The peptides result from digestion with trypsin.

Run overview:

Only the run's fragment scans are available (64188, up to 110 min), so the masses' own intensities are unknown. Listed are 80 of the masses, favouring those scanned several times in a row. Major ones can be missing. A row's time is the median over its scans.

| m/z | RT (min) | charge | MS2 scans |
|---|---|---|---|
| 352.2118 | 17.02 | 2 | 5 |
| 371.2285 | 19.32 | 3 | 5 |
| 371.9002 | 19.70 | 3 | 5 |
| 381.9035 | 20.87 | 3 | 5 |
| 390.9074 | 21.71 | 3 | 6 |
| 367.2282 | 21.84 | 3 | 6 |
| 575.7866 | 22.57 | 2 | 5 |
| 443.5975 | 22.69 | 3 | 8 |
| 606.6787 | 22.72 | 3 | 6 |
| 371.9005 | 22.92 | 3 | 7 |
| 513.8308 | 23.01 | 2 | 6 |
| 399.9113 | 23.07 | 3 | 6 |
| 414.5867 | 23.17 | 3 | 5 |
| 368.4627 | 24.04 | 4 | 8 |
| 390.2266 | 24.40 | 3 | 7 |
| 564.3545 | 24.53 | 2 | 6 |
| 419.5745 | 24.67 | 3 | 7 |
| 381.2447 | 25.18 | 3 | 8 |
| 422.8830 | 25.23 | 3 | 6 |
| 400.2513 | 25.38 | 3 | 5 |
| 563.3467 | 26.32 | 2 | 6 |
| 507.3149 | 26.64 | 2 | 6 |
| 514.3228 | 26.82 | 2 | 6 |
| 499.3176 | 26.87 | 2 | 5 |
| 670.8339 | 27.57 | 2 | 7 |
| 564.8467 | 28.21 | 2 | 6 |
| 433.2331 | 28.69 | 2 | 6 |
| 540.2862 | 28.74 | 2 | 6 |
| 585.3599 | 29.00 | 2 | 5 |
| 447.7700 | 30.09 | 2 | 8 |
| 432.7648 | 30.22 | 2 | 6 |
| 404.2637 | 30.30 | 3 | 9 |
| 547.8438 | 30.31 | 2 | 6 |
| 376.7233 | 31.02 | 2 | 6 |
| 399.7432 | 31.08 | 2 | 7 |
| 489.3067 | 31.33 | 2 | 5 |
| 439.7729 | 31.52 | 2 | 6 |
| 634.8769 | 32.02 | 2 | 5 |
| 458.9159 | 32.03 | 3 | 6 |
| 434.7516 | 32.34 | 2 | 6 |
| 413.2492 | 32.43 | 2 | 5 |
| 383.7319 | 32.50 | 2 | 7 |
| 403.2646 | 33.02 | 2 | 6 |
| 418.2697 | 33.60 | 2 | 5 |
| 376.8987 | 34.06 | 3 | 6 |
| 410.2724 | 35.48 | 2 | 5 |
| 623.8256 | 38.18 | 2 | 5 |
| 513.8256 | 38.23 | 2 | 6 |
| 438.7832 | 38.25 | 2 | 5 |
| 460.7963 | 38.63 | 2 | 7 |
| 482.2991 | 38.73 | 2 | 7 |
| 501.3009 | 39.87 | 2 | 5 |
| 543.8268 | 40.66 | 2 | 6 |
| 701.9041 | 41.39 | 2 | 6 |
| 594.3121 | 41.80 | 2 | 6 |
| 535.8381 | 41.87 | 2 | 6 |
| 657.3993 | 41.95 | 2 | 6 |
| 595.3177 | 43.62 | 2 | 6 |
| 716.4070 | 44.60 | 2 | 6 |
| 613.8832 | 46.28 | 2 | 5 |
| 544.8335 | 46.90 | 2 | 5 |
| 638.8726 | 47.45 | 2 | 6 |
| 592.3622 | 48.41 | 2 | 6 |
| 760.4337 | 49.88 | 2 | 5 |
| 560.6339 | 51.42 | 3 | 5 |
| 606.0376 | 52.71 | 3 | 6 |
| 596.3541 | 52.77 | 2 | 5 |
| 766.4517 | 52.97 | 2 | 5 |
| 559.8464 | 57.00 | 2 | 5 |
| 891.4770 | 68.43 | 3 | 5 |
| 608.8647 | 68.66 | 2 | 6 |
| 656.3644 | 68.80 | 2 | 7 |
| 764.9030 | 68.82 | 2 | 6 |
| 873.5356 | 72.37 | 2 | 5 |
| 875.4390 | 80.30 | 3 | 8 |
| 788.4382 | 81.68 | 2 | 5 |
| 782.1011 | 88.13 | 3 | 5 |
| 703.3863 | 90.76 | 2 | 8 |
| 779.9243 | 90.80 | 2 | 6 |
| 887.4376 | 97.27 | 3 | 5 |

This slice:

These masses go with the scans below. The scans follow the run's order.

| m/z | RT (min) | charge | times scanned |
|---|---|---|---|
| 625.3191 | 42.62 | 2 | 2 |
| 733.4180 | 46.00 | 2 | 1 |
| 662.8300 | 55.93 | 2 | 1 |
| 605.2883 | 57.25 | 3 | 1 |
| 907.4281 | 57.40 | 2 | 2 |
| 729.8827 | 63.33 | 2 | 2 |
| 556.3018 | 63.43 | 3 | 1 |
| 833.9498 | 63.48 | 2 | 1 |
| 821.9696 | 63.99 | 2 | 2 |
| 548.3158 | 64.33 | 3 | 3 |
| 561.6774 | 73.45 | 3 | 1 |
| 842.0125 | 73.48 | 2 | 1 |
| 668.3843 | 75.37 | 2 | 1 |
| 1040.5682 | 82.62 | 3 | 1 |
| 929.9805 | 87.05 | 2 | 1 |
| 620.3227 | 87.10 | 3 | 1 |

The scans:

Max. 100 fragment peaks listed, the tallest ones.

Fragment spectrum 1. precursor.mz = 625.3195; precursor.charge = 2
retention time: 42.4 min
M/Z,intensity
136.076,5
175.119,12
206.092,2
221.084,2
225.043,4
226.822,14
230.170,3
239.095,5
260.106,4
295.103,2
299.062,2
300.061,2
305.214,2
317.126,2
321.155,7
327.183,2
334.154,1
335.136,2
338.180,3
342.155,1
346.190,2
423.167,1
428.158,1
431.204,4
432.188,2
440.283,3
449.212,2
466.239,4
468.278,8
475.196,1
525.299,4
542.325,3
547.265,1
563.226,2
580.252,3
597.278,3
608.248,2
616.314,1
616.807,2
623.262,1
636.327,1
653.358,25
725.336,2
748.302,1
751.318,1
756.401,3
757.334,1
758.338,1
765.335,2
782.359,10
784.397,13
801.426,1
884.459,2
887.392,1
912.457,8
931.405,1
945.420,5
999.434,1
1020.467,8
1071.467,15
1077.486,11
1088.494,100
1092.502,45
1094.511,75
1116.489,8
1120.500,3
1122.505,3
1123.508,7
Best match: (tmtpro)-YGQMQYR
Certainty: 0.99
Interpreted peaks: 175.12 [y1], 338.18 [y2], 466.24 [y3], 597.28 [y4], 725.34 [y5], 782.36 [y6], 468.28 [b1], 525.30 [b2], 653.36 [b3], 784.40 [b4], 912.46 [b5], 321.16 [y2-17], 449.21 [y3-17], 580.25 [y4-17], 765.34 [y6-17], 636.33 [b3-17], 440.28 [a1], 756.40 [a4], 884.46 [a5], 616.31 [p-18^2+], 616.81 [p-17^2+], 317.13 [GQM internal], 423.17 [MQY internal], 136.08 [Y immonium], 305.21 [tag ion]

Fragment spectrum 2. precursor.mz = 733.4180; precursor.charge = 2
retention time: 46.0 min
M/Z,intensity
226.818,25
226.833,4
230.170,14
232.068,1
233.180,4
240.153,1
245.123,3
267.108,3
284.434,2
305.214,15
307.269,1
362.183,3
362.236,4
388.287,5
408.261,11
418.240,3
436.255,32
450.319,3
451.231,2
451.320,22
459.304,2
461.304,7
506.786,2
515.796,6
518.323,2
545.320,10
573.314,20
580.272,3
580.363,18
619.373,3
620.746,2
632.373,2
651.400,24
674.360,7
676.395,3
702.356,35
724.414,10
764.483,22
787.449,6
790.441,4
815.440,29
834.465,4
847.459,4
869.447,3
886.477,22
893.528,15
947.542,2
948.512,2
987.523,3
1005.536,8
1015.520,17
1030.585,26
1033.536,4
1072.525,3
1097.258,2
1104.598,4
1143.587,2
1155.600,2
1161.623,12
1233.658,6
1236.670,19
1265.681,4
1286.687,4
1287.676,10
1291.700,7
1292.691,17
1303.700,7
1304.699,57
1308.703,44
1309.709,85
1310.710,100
Best match: (tmtpro)-MHELAEK(tmtpro)
Certainty: 0.99
Interpreted peaks: 451.32 [y1], 580.36 [y2], 651.40 [y3], 764.48 [y4], 893.53 [y5], 1030.59 [y6], 515.80 [y6^2+], 436.26 [b1], 573.31 [b2], 702.36 [b3], 815.44 [b4], 886.48 [b5], 1015.52 [b6], 506.79 [y6-18^2+], 408.26 [a1], 545.32 [a2], 674.36 [a3], 787.45 [a4], 987.52 [a6], 724.41 [p-18^2+], 451.23 [HELA internal], 305.21 [tag ion]

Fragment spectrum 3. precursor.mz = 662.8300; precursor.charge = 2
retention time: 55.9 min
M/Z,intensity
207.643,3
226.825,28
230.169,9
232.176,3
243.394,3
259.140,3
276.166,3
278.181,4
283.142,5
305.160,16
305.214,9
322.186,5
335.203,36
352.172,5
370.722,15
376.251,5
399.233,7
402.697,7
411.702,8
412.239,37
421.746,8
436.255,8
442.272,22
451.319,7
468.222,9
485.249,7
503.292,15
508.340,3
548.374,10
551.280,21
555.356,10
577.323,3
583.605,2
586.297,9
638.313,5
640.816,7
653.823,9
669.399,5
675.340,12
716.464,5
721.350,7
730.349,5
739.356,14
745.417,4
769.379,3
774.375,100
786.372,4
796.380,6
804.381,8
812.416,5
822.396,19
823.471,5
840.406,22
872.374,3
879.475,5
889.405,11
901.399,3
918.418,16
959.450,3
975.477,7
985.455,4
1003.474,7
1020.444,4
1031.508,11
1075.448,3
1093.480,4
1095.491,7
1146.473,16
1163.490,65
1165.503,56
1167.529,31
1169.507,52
Best match: (tmtpro)-MDSTTYFR
Certainty: 0.99
Interpreted peaks: 322.19 [y2], 485.25 [y3], 586.30 [y4], 774.38 [y6], 889.41 [y7], 436.26 [b1], 551.28 [b2], 638.31 [b3], 739.36 [b4], 840.41 [b5], 1003.47 [b6], 305.16 [y2-17], 468.22 [y3-17], 872.37 [y7-17], 721.35 [b4-18], 822.40 [b5-18], 985.46 [b6-18], 812.42 [a5], 975.48 [a6], 653.82 [p-18^2+], 305.21 [tag ion]
Likely co-fragmented peptide: (tmtpro)-HLNATIINEGDINTR, 3+, precursor 662.36. Ions: 276.17 [y2], 503.29 [y4], 555.36 [b2], 669.40 [b3], 675.34 [y6], 804.38 [y7], 1031.51 [y9]

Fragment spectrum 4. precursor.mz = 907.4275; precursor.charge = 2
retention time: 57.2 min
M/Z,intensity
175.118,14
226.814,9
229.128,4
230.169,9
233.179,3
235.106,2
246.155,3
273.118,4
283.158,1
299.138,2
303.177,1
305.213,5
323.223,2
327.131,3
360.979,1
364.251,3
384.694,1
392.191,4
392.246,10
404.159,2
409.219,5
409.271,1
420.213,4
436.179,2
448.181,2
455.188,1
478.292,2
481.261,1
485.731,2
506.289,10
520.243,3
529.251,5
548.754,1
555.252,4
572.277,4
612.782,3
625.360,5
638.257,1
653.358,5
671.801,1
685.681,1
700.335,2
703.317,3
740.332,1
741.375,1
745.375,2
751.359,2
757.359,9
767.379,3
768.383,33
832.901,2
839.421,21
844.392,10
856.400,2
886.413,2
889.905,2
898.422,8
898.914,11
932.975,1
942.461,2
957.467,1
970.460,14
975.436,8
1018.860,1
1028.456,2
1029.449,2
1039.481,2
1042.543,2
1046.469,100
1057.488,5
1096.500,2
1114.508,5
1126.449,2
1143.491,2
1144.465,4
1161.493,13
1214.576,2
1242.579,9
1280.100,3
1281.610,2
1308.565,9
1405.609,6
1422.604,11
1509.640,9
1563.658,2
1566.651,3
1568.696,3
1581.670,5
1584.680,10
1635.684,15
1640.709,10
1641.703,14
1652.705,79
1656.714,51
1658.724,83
Best match: (tmtpro)-SNFDAMSGQYYAR
Certainty: 0.99
Interpreted peaks: 175.12 [y1], 246.16 [y2], 409.22 [y3], 572.28 [y4], 700.34 [y5], 757.36 [y6], 844.39 [y7], 975.44 [y8], 1046.47 [y9], 1161.49 [y10], 1308.57 [y11], 1422.60 [y12], 392.25 [b1], 506.29 [b2], 653.36 [b3], 768.38 [b4], 839.42 [b5], 970.46 [b6], 1057.49 [b7], 1114.51 [b8], 1242.58 [b9], 1568.70 [b11], 229.13 [y2-17], 392.19 [y3-17], 555.25 [y4-17], 740.33 [y6-17], 1028.46 [y9-18], 1029.45 [y9-17], 1143.49 [y10-18], 1144.47 [y10-17], 751.36 [b4-17], 1039.48 [b7-18], 1096.50 [b8-18], 364.25 [a1], 478.29 [a2], 625.36 [a3], 942.46 [a6], 1214.58 [a9], 898.42 [p-18^2+], 898.91 [p-17^2+], 235.11 [YA internal], 273.12 [SGQ internal], 299.14 [YY-28 internal], 327.13 [YY internal], 404.16 [MSGQ internal], 436.18 [SGQY internal], 448.18 [NFDA internal], 455.19 [QYY internal], 305.21 [tag ion]

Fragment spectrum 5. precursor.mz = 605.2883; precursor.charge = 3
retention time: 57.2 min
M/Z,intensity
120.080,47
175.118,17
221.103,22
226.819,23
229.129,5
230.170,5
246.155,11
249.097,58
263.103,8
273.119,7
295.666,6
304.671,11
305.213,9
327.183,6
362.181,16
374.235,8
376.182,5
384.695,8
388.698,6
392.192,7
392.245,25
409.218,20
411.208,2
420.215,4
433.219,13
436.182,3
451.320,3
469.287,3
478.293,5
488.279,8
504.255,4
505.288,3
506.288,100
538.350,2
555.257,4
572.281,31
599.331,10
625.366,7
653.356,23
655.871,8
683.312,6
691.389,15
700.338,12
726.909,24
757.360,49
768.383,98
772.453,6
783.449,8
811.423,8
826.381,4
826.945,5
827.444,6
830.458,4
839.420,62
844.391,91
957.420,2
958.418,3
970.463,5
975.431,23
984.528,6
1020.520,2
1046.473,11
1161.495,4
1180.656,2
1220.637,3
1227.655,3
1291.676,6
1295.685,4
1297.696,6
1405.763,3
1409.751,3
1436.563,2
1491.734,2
The same neutral mass as scan 4, at another charge and at about the same time. Shared peaks include scan 4's y3, y4, y5, y6, y7, y8, y9 and y10.
Best match: (tmtpro)-SNFDAMSGQYYAR
Certainty: 0.99
Interpreted peaks: 175.12 [y1], 246.16 [y2], 409.22 [y3], 572.28 [y4], 700.34 [y5], 757.36 [y6], 844.39 [y7], 975.43 [y8], 1046.47 [y9], 1161.50 [y10], 392.25 [b1], 506.29 [b2], 653.36 [b3], 768.38 [b4], 839.42 [b5], 970.46 [b6], 229.13 [y2-17], 392.19 [y3-17], 555.26 [y4-17], 683.31 [y5-17], 826.38 [y7-18], 957.42 [y8-18], 488.28 [b2-18], 478.29 [a2], 625.37 [a3], 811.42 [a5], 263.10 [FD internal], 273.12 [SGQ internal], 436.18 [SGQY internal], 120.08 [F immonium], 305.21 [tag ion]

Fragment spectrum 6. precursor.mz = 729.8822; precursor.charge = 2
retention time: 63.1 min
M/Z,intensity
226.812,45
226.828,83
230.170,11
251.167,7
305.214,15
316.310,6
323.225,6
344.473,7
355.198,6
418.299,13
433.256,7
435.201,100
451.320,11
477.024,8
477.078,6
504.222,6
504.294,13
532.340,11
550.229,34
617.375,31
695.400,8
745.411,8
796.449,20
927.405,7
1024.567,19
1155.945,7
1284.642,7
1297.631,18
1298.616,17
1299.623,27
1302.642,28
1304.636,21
Best match: (tmtpro)-LNYTIN(deam)MER
Certainty: 0.99
Interpreted peaks: 435.20 [y3], 550.23 [y4], 418.30 [b1], 532.34 [b2], 695.40 [b3], 796.45 [b4], 1024.57 [b6], 1284.64 [b8], 305.21 [tag ion]

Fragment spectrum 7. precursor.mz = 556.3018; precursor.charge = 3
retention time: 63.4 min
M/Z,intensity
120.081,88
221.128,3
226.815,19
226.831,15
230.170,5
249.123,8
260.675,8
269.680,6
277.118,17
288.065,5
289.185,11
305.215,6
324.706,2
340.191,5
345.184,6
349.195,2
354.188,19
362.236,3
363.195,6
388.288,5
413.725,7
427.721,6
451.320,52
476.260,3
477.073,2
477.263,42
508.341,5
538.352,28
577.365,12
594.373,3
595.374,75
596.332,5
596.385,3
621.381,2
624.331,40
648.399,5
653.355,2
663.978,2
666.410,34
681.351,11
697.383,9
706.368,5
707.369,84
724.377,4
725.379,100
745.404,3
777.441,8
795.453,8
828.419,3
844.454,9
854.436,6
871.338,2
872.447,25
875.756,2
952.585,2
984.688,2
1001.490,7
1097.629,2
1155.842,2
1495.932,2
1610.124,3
Best match: (tmtpro)-GDFTFEAGSK(tmtpro)
Certainty: 0.99
Interpreted peaks: 451.32 [y1], 538.35 [y2], 269.68 [y2^2+], 595.37 [y3], 666.41 [y4], 795.45 [y5], 362.24 [b1], 477.26 [b2], 624.33 [b3], 725.38 [b4], 872.45 [b5], 1001.49 [b6], 260.68 [y2-18^2+], 577.37 [y3-18], 289.19 [y3-18^2+], 648.40 [y4-18], 324.71 [y4-18^2+], 777.44 [y5-18], 707.37 [b4-18], 854.44 [b5-18], 596.33 [a3], 697.38 [a4], 844.45 [a5], 221.13 [FT-28 internal], 249.12 [FT internal], 277.12 [FE internal], 120.08 [F immonium], 305.22 [tag ion]

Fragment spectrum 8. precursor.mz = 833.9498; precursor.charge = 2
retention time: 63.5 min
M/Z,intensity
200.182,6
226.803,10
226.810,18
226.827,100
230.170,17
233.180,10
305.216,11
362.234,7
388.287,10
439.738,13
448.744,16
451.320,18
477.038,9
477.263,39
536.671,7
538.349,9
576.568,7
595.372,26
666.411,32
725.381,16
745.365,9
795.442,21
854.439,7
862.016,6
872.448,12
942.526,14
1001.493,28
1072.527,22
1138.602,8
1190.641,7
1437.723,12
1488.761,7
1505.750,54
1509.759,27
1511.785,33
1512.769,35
The same neutral mass as scan 7, in a different charge state and at about the same time. Shared peaks include scan 7's b4, b5, b6, y1, y2, y3, y4 and y5.
Best match: (tmtpro)-GDFTFEAGSK(tmtpro)
Certainty: 0.99
Interpreted peaks: 451.32 [y1], 538.35 [y2], 595.37 [y3], 666.41 [y4], 795.44 [y5], 942.53 [y6], 1190.64 [y8], 362.23 [b1], 477.26 [b2], 725.38 [b4], 872.45 [b5], 1001.49 [b6], 1072.53 [b7], 854.44 [b5-18], 305.22 [tag ion]

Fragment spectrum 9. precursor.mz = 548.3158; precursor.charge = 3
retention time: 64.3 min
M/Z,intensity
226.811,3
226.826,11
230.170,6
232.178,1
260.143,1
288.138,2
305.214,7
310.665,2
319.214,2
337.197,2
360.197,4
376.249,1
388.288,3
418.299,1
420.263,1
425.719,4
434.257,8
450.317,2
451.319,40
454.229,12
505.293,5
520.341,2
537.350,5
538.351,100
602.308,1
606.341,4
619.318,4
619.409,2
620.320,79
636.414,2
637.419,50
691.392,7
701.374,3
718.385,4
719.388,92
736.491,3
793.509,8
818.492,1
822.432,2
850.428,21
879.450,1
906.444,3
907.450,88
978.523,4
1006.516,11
Best match: (tmtpro)-EADVMGVVSK(tmtpro)
Certainty: 0.99
Interpreted peaks: 451.32 [y1], 538.35 [y2], 637.42 [y3], 319.21 [y3^2+], 736.49 [y4], 793.51 [y5], 434.26 [b1], 505.29 [b2], 620.32 [b3], 719.39 [b4], 850.43 [b5], 907.45 [b6], 1006.52 [b7], 520.34 [y2-18], 619.41 [y3-18], 602.31 [b3-18], 701.37 [b4-18], 691.39 [a4], 822.43 [a5], 879.45 [a6], 978.52 [a7], 288.14 [VMG internal], 305.21 [tag ion]

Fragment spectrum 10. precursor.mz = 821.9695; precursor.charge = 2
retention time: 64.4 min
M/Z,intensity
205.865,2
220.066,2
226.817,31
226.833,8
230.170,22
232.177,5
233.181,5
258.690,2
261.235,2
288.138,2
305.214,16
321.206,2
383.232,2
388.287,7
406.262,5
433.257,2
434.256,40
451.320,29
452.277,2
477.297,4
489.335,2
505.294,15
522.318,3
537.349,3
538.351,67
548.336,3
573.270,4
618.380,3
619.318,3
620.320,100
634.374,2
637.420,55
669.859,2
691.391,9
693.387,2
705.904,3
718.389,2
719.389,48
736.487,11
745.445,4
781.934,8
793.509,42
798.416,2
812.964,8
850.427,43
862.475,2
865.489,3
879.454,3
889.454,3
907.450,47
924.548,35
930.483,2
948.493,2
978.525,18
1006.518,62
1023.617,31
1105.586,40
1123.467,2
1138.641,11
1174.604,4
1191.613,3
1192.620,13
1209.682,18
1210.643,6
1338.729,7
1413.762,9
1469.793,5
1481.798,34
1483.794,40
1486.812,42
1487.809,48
The same neutral mass as scan 9, in a different charge state and at about the same time. Shared peaks include scan 9's b5, b6, b7, y1, y2, y3, y4 and y5.
Best match: (tmtpro)-EADVMGVVSK(tmtpro)
Certainty: 0.99
Interpreted peaks: 451.32 [y1], 538.35 [y2], 637.42 [y3], 736.49 [y4], 793.51 [y5], 924.55 [y6], 1023.62 [y7], 1138.64 [y8], 1209.68 [y9], 434.26 [b1], 505.29 [b2], 620.32 [b3], 719.39 [b4], 850.43 [b5], 907.45 [b6], 1006.52 [b7], 1105.59 [b8], 1192.62 [b9], 1174.60 [b9-18], 406.26 [a1], 477.30 [a2], 691.39 [a4], 879.45 [a6], 978.53 [a7], 812.96 [p-18^2+], 288.14 [VMG internal], 305.21 [tag ion]

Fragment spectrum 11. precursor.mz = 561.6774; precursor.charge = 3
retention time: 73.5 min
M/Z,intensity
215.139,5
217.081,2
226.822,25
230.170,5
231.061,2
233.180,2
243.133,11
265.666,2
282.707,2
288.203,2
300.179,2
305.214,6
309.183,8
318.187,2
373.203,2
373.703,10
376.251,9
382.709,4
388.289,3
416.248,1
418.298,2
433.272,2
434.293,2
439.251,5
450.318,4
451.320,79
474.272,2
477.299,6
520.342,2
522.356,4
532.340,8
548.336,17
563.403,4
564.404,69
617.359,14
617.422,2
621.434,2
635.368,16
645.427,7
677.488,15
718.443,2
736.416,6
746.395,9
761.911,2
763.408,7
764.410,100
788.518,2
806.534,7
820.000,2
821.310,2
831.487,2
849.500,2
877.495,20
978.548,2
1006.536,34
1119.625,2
Best match: (tmtpro)-ATASELEILK(tmtpro)
Certainty: 0.99
Interpreted peaks: 451.32 [y1], 564.40 [y2], 282.71 [y2^2+], 677.49 [y3], 806.53 [y4], 376.25 [b1], 477.30 [b2], 548.34 [b3], 635.37 [b4], 764.41 [b5], 877.50 [b6], 1006.54 [b7], 1119.63 [b8], 434.29 [y1-17], 788.52 [y4-18], 617.36 [b4-18], 746.40 [b5-18], 520.34 [a3], 736.42 [a5], 849.50 [a6], 978.55 [a7], 215.14 [EL-28 internal], 217.08 [SE internal], 243.13 [EL internal], 305.21 [tag ion]

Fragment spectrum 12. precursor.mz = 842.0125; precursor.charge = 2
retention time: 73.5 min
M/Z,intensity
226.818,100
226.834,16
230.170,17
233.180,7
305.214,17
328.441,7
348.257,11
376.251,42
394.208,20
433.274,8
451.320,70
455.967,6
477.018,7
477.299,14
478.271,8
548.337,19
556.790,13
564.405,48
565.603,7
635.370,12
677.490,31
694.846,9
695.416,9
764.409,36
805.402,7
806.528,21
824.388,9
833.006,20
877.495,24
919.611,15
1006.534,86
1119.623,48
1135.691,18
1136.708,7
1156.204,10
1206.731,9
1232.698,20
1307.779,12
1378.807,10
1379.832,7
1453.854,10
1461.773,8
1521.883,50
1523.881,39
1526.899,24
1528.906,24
Same neutral mass as scan 11, at another charge and at about the same time. Shared peaks include scan 11's b5, b6, b7, b8, y1, y2, y3 and y4.
Best match: (tmtpro)-ATASELEILK(tmtpro)
Certainty: 0.99
Interpreted peaks: 451.32 [y1], 564.41 [y2], 677.49 [y3], 806.53 [y4], 919.61 [y5], 1135.69 [y7], 1206.73 [y8], 1307.78 [y9], 376.25 [b1], 477.30 [b2], 548.34 [b3], 635.37 [b4], 764.41 [b5], 877.50 [b6], 1006.53 [b7], 1119.62 [b8], 1232.70 [b9], 348.26 [a1], 833.01 [p-18^2+], 305.21 [tag ion]

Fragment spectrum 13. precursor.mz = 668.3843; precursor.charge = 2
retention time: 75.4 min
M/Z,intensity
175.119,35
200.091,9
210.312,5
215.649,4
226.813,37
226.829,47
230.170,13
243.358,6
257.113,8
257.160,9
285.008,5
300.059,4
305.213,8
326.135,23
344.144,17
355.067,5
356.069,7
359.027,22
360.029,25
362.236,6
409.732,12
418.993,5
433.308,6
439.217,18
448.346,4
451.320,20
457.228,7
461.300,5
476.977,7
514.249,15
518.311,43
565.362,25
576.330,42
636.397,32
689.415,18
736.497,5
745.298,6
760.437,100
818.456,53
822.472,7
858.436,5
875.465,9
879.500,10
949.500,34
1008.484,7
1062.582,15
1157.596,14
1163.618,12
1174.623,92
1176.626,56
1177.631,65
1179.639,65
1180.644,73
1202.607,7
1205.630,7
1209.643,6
Best match: (tmtpro)-GVDIEMIVR
Certainty: 0.99
Interpreted peaks: 175.12 [y1], 518.31 [y4], 760.44 [y6], 875.47 [y7], 362.24 [b1], 461.30 [b2], 576.33 [b3], 689.42 [b4], 818.46 [b5], 949.50 [b6], 1062.58 [b7], 257.16 [y2-17], 858.44 [y7-17], 433.31 [a2], 457.23 [VDIE internal], 305.21 [tag ion]

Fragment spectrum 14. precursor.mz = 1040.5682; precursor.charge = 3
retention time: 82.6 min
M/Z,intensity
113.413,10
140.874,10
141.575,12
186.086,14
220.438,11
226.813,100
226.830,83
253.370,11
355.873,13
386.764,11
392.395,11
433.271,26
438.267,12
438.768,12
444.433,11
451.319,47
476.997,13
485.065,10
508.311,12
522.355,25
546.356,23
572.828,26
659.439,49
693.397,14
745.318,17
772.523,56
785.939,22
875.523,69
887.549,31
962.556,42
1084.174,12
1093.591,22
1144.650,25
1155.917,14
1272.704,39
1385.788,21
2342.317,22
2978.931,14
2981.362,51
Best match: (tmtpro)-QLLLDQEQINADEVIMSPQQAK(tmtpro)
Certainty: 0.99
Interpreted peaks: 451.32 [y1], 522.36 [y2], 875.52 [y5], 438.27 [y5^2+], 962.56 [y6], 1093.59 [y7], 433.27 [b1], 546.36 [b2], 659.44 [b3], 772.52 [b4], 887.55 [b5], 1144.65 [b7], 1272.70 [b8], 1385.79 [b9], 186.09 [NA internal], 438.77 [y5^2+ isotope]

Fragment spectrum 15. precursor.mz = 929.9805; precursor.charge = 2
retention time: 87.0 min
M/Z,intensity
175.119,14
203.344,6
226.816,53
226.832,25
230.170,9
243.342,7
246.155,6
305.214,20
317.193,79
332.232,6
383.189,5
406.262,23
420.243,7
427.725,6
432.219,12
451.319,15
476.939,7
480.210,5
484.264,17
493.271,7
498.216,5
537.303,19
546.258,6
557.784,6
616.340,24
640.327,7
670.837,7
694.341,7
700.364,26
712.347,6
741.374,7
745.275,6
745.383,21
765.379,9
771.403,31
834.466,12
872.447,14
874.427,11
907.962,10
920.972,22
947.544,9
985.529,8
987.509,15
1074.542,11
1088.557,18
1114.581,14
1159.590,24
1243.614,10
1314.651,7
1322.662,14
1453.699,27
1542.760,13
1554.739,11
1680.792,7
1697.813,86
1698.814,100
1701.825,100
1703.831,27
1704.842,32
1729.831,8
Best match: (tmtpro)-TMYATLEEAIDAAR
Certainty: 0.99
Interpreted peaks: 175.12 [y1], 246.16 [y2], 317.19 [y3], 432.22 [y4], 616.34 [y6], 745.38 [y7], 874.43 [y8], 987.51 [y9], 1088.56 [y10], 1159.59 [y11], 1322.66 [y12], 1453.70 [y13], 406.26 [b1], 537.30 [b2], 700.36 [b3], 771.40 [b4], 872.45 [b5], 985.53 [b6], 1114.58 [b7], 1243.61 [b8], 1314.65 [b9], 1542.76 [b11], 920.97 [p-18^2+], 305.21 [tag ion]

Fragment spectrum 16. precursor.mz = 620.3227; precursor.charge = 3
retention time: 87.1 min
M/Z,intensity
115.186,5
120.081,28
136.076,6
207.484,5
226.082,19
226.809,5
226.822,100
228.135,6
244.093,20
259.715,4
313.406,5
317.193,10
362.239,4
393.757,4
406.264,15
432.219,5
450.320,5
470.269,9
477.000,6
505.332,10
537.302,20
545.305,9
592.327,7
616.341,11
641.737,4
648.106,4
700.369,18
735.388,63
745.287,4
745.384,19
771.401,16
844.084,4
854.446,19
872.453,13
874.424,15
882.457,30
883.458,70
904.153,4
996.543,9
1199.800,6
Same neutral mass as scan 15, at another charge and at about the same time. Recurring here: scan 15's b3, b4, b5, y3, y4, y6, y7 and y8.
Best match: (tmtpro)-TMYATLEEAIDAAR
Certainty: 0.99
Interpreted peaks: 317.19 [y3], 432.22 [y4], 545.31 [y5], 616.34 [y6], 745.38 [y7], 874.42 [y8], 406.26 [b1], 537.30 [b2], 700.37 [b3], 771.40 [b4], 872.45 [b5], 854.45 [b5-18], 136.08 [Y immonium]

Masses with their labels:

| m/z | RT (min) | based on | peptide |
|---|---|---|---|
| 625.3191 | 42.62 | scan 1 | (tmtpro)-YGQMQYR |
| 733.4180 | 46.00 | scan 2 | (tmtpro)-MHELAEK(tmtpro) |
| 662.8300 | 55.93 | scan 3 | (tmtpro)-MDSTTYFR |
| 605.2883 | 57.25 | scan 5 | (tmtpro)-SNFDAMSGQYYAR |
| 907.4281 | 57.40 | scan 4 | (tmtpro)-SNFDAMSGQYYAR |
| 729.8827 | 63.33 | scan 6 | (tmtpro)-LNYTIN(deam)MER |
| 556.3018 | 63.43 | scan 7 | (tmtpro)-GDFTFEAGSK(tmtpro) |
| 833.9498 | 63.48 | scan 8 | (tmtpro)-GDFTFEAGSK(tmtpro) |
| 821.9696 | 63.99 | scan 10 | (tmtpro)-EADVMGVVSK(tmtpro) |
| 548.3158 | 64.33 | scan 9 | (tmtpro)-EADVMGVVSK(tmtpro) |
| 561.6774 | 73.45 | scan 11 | (tmtpro)-ATASELEILK(tmtpro) |
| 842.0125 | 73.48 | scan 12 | (tmtpro)-ATASELEILK(tmtpro) |
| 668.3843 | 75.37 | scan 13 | (tmtpro)-GVDIEMIVR |
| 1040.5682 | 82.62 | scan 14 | (tmtpro)-QLLLDQEQINADEVIMSPQQAK(tmtpro) |
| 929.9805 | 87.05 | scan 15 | (tmtpro)-TMYATLEEAIDAAR |
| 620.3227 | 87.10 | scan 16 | (tmtpro)-TMYATLEEAIDAAR |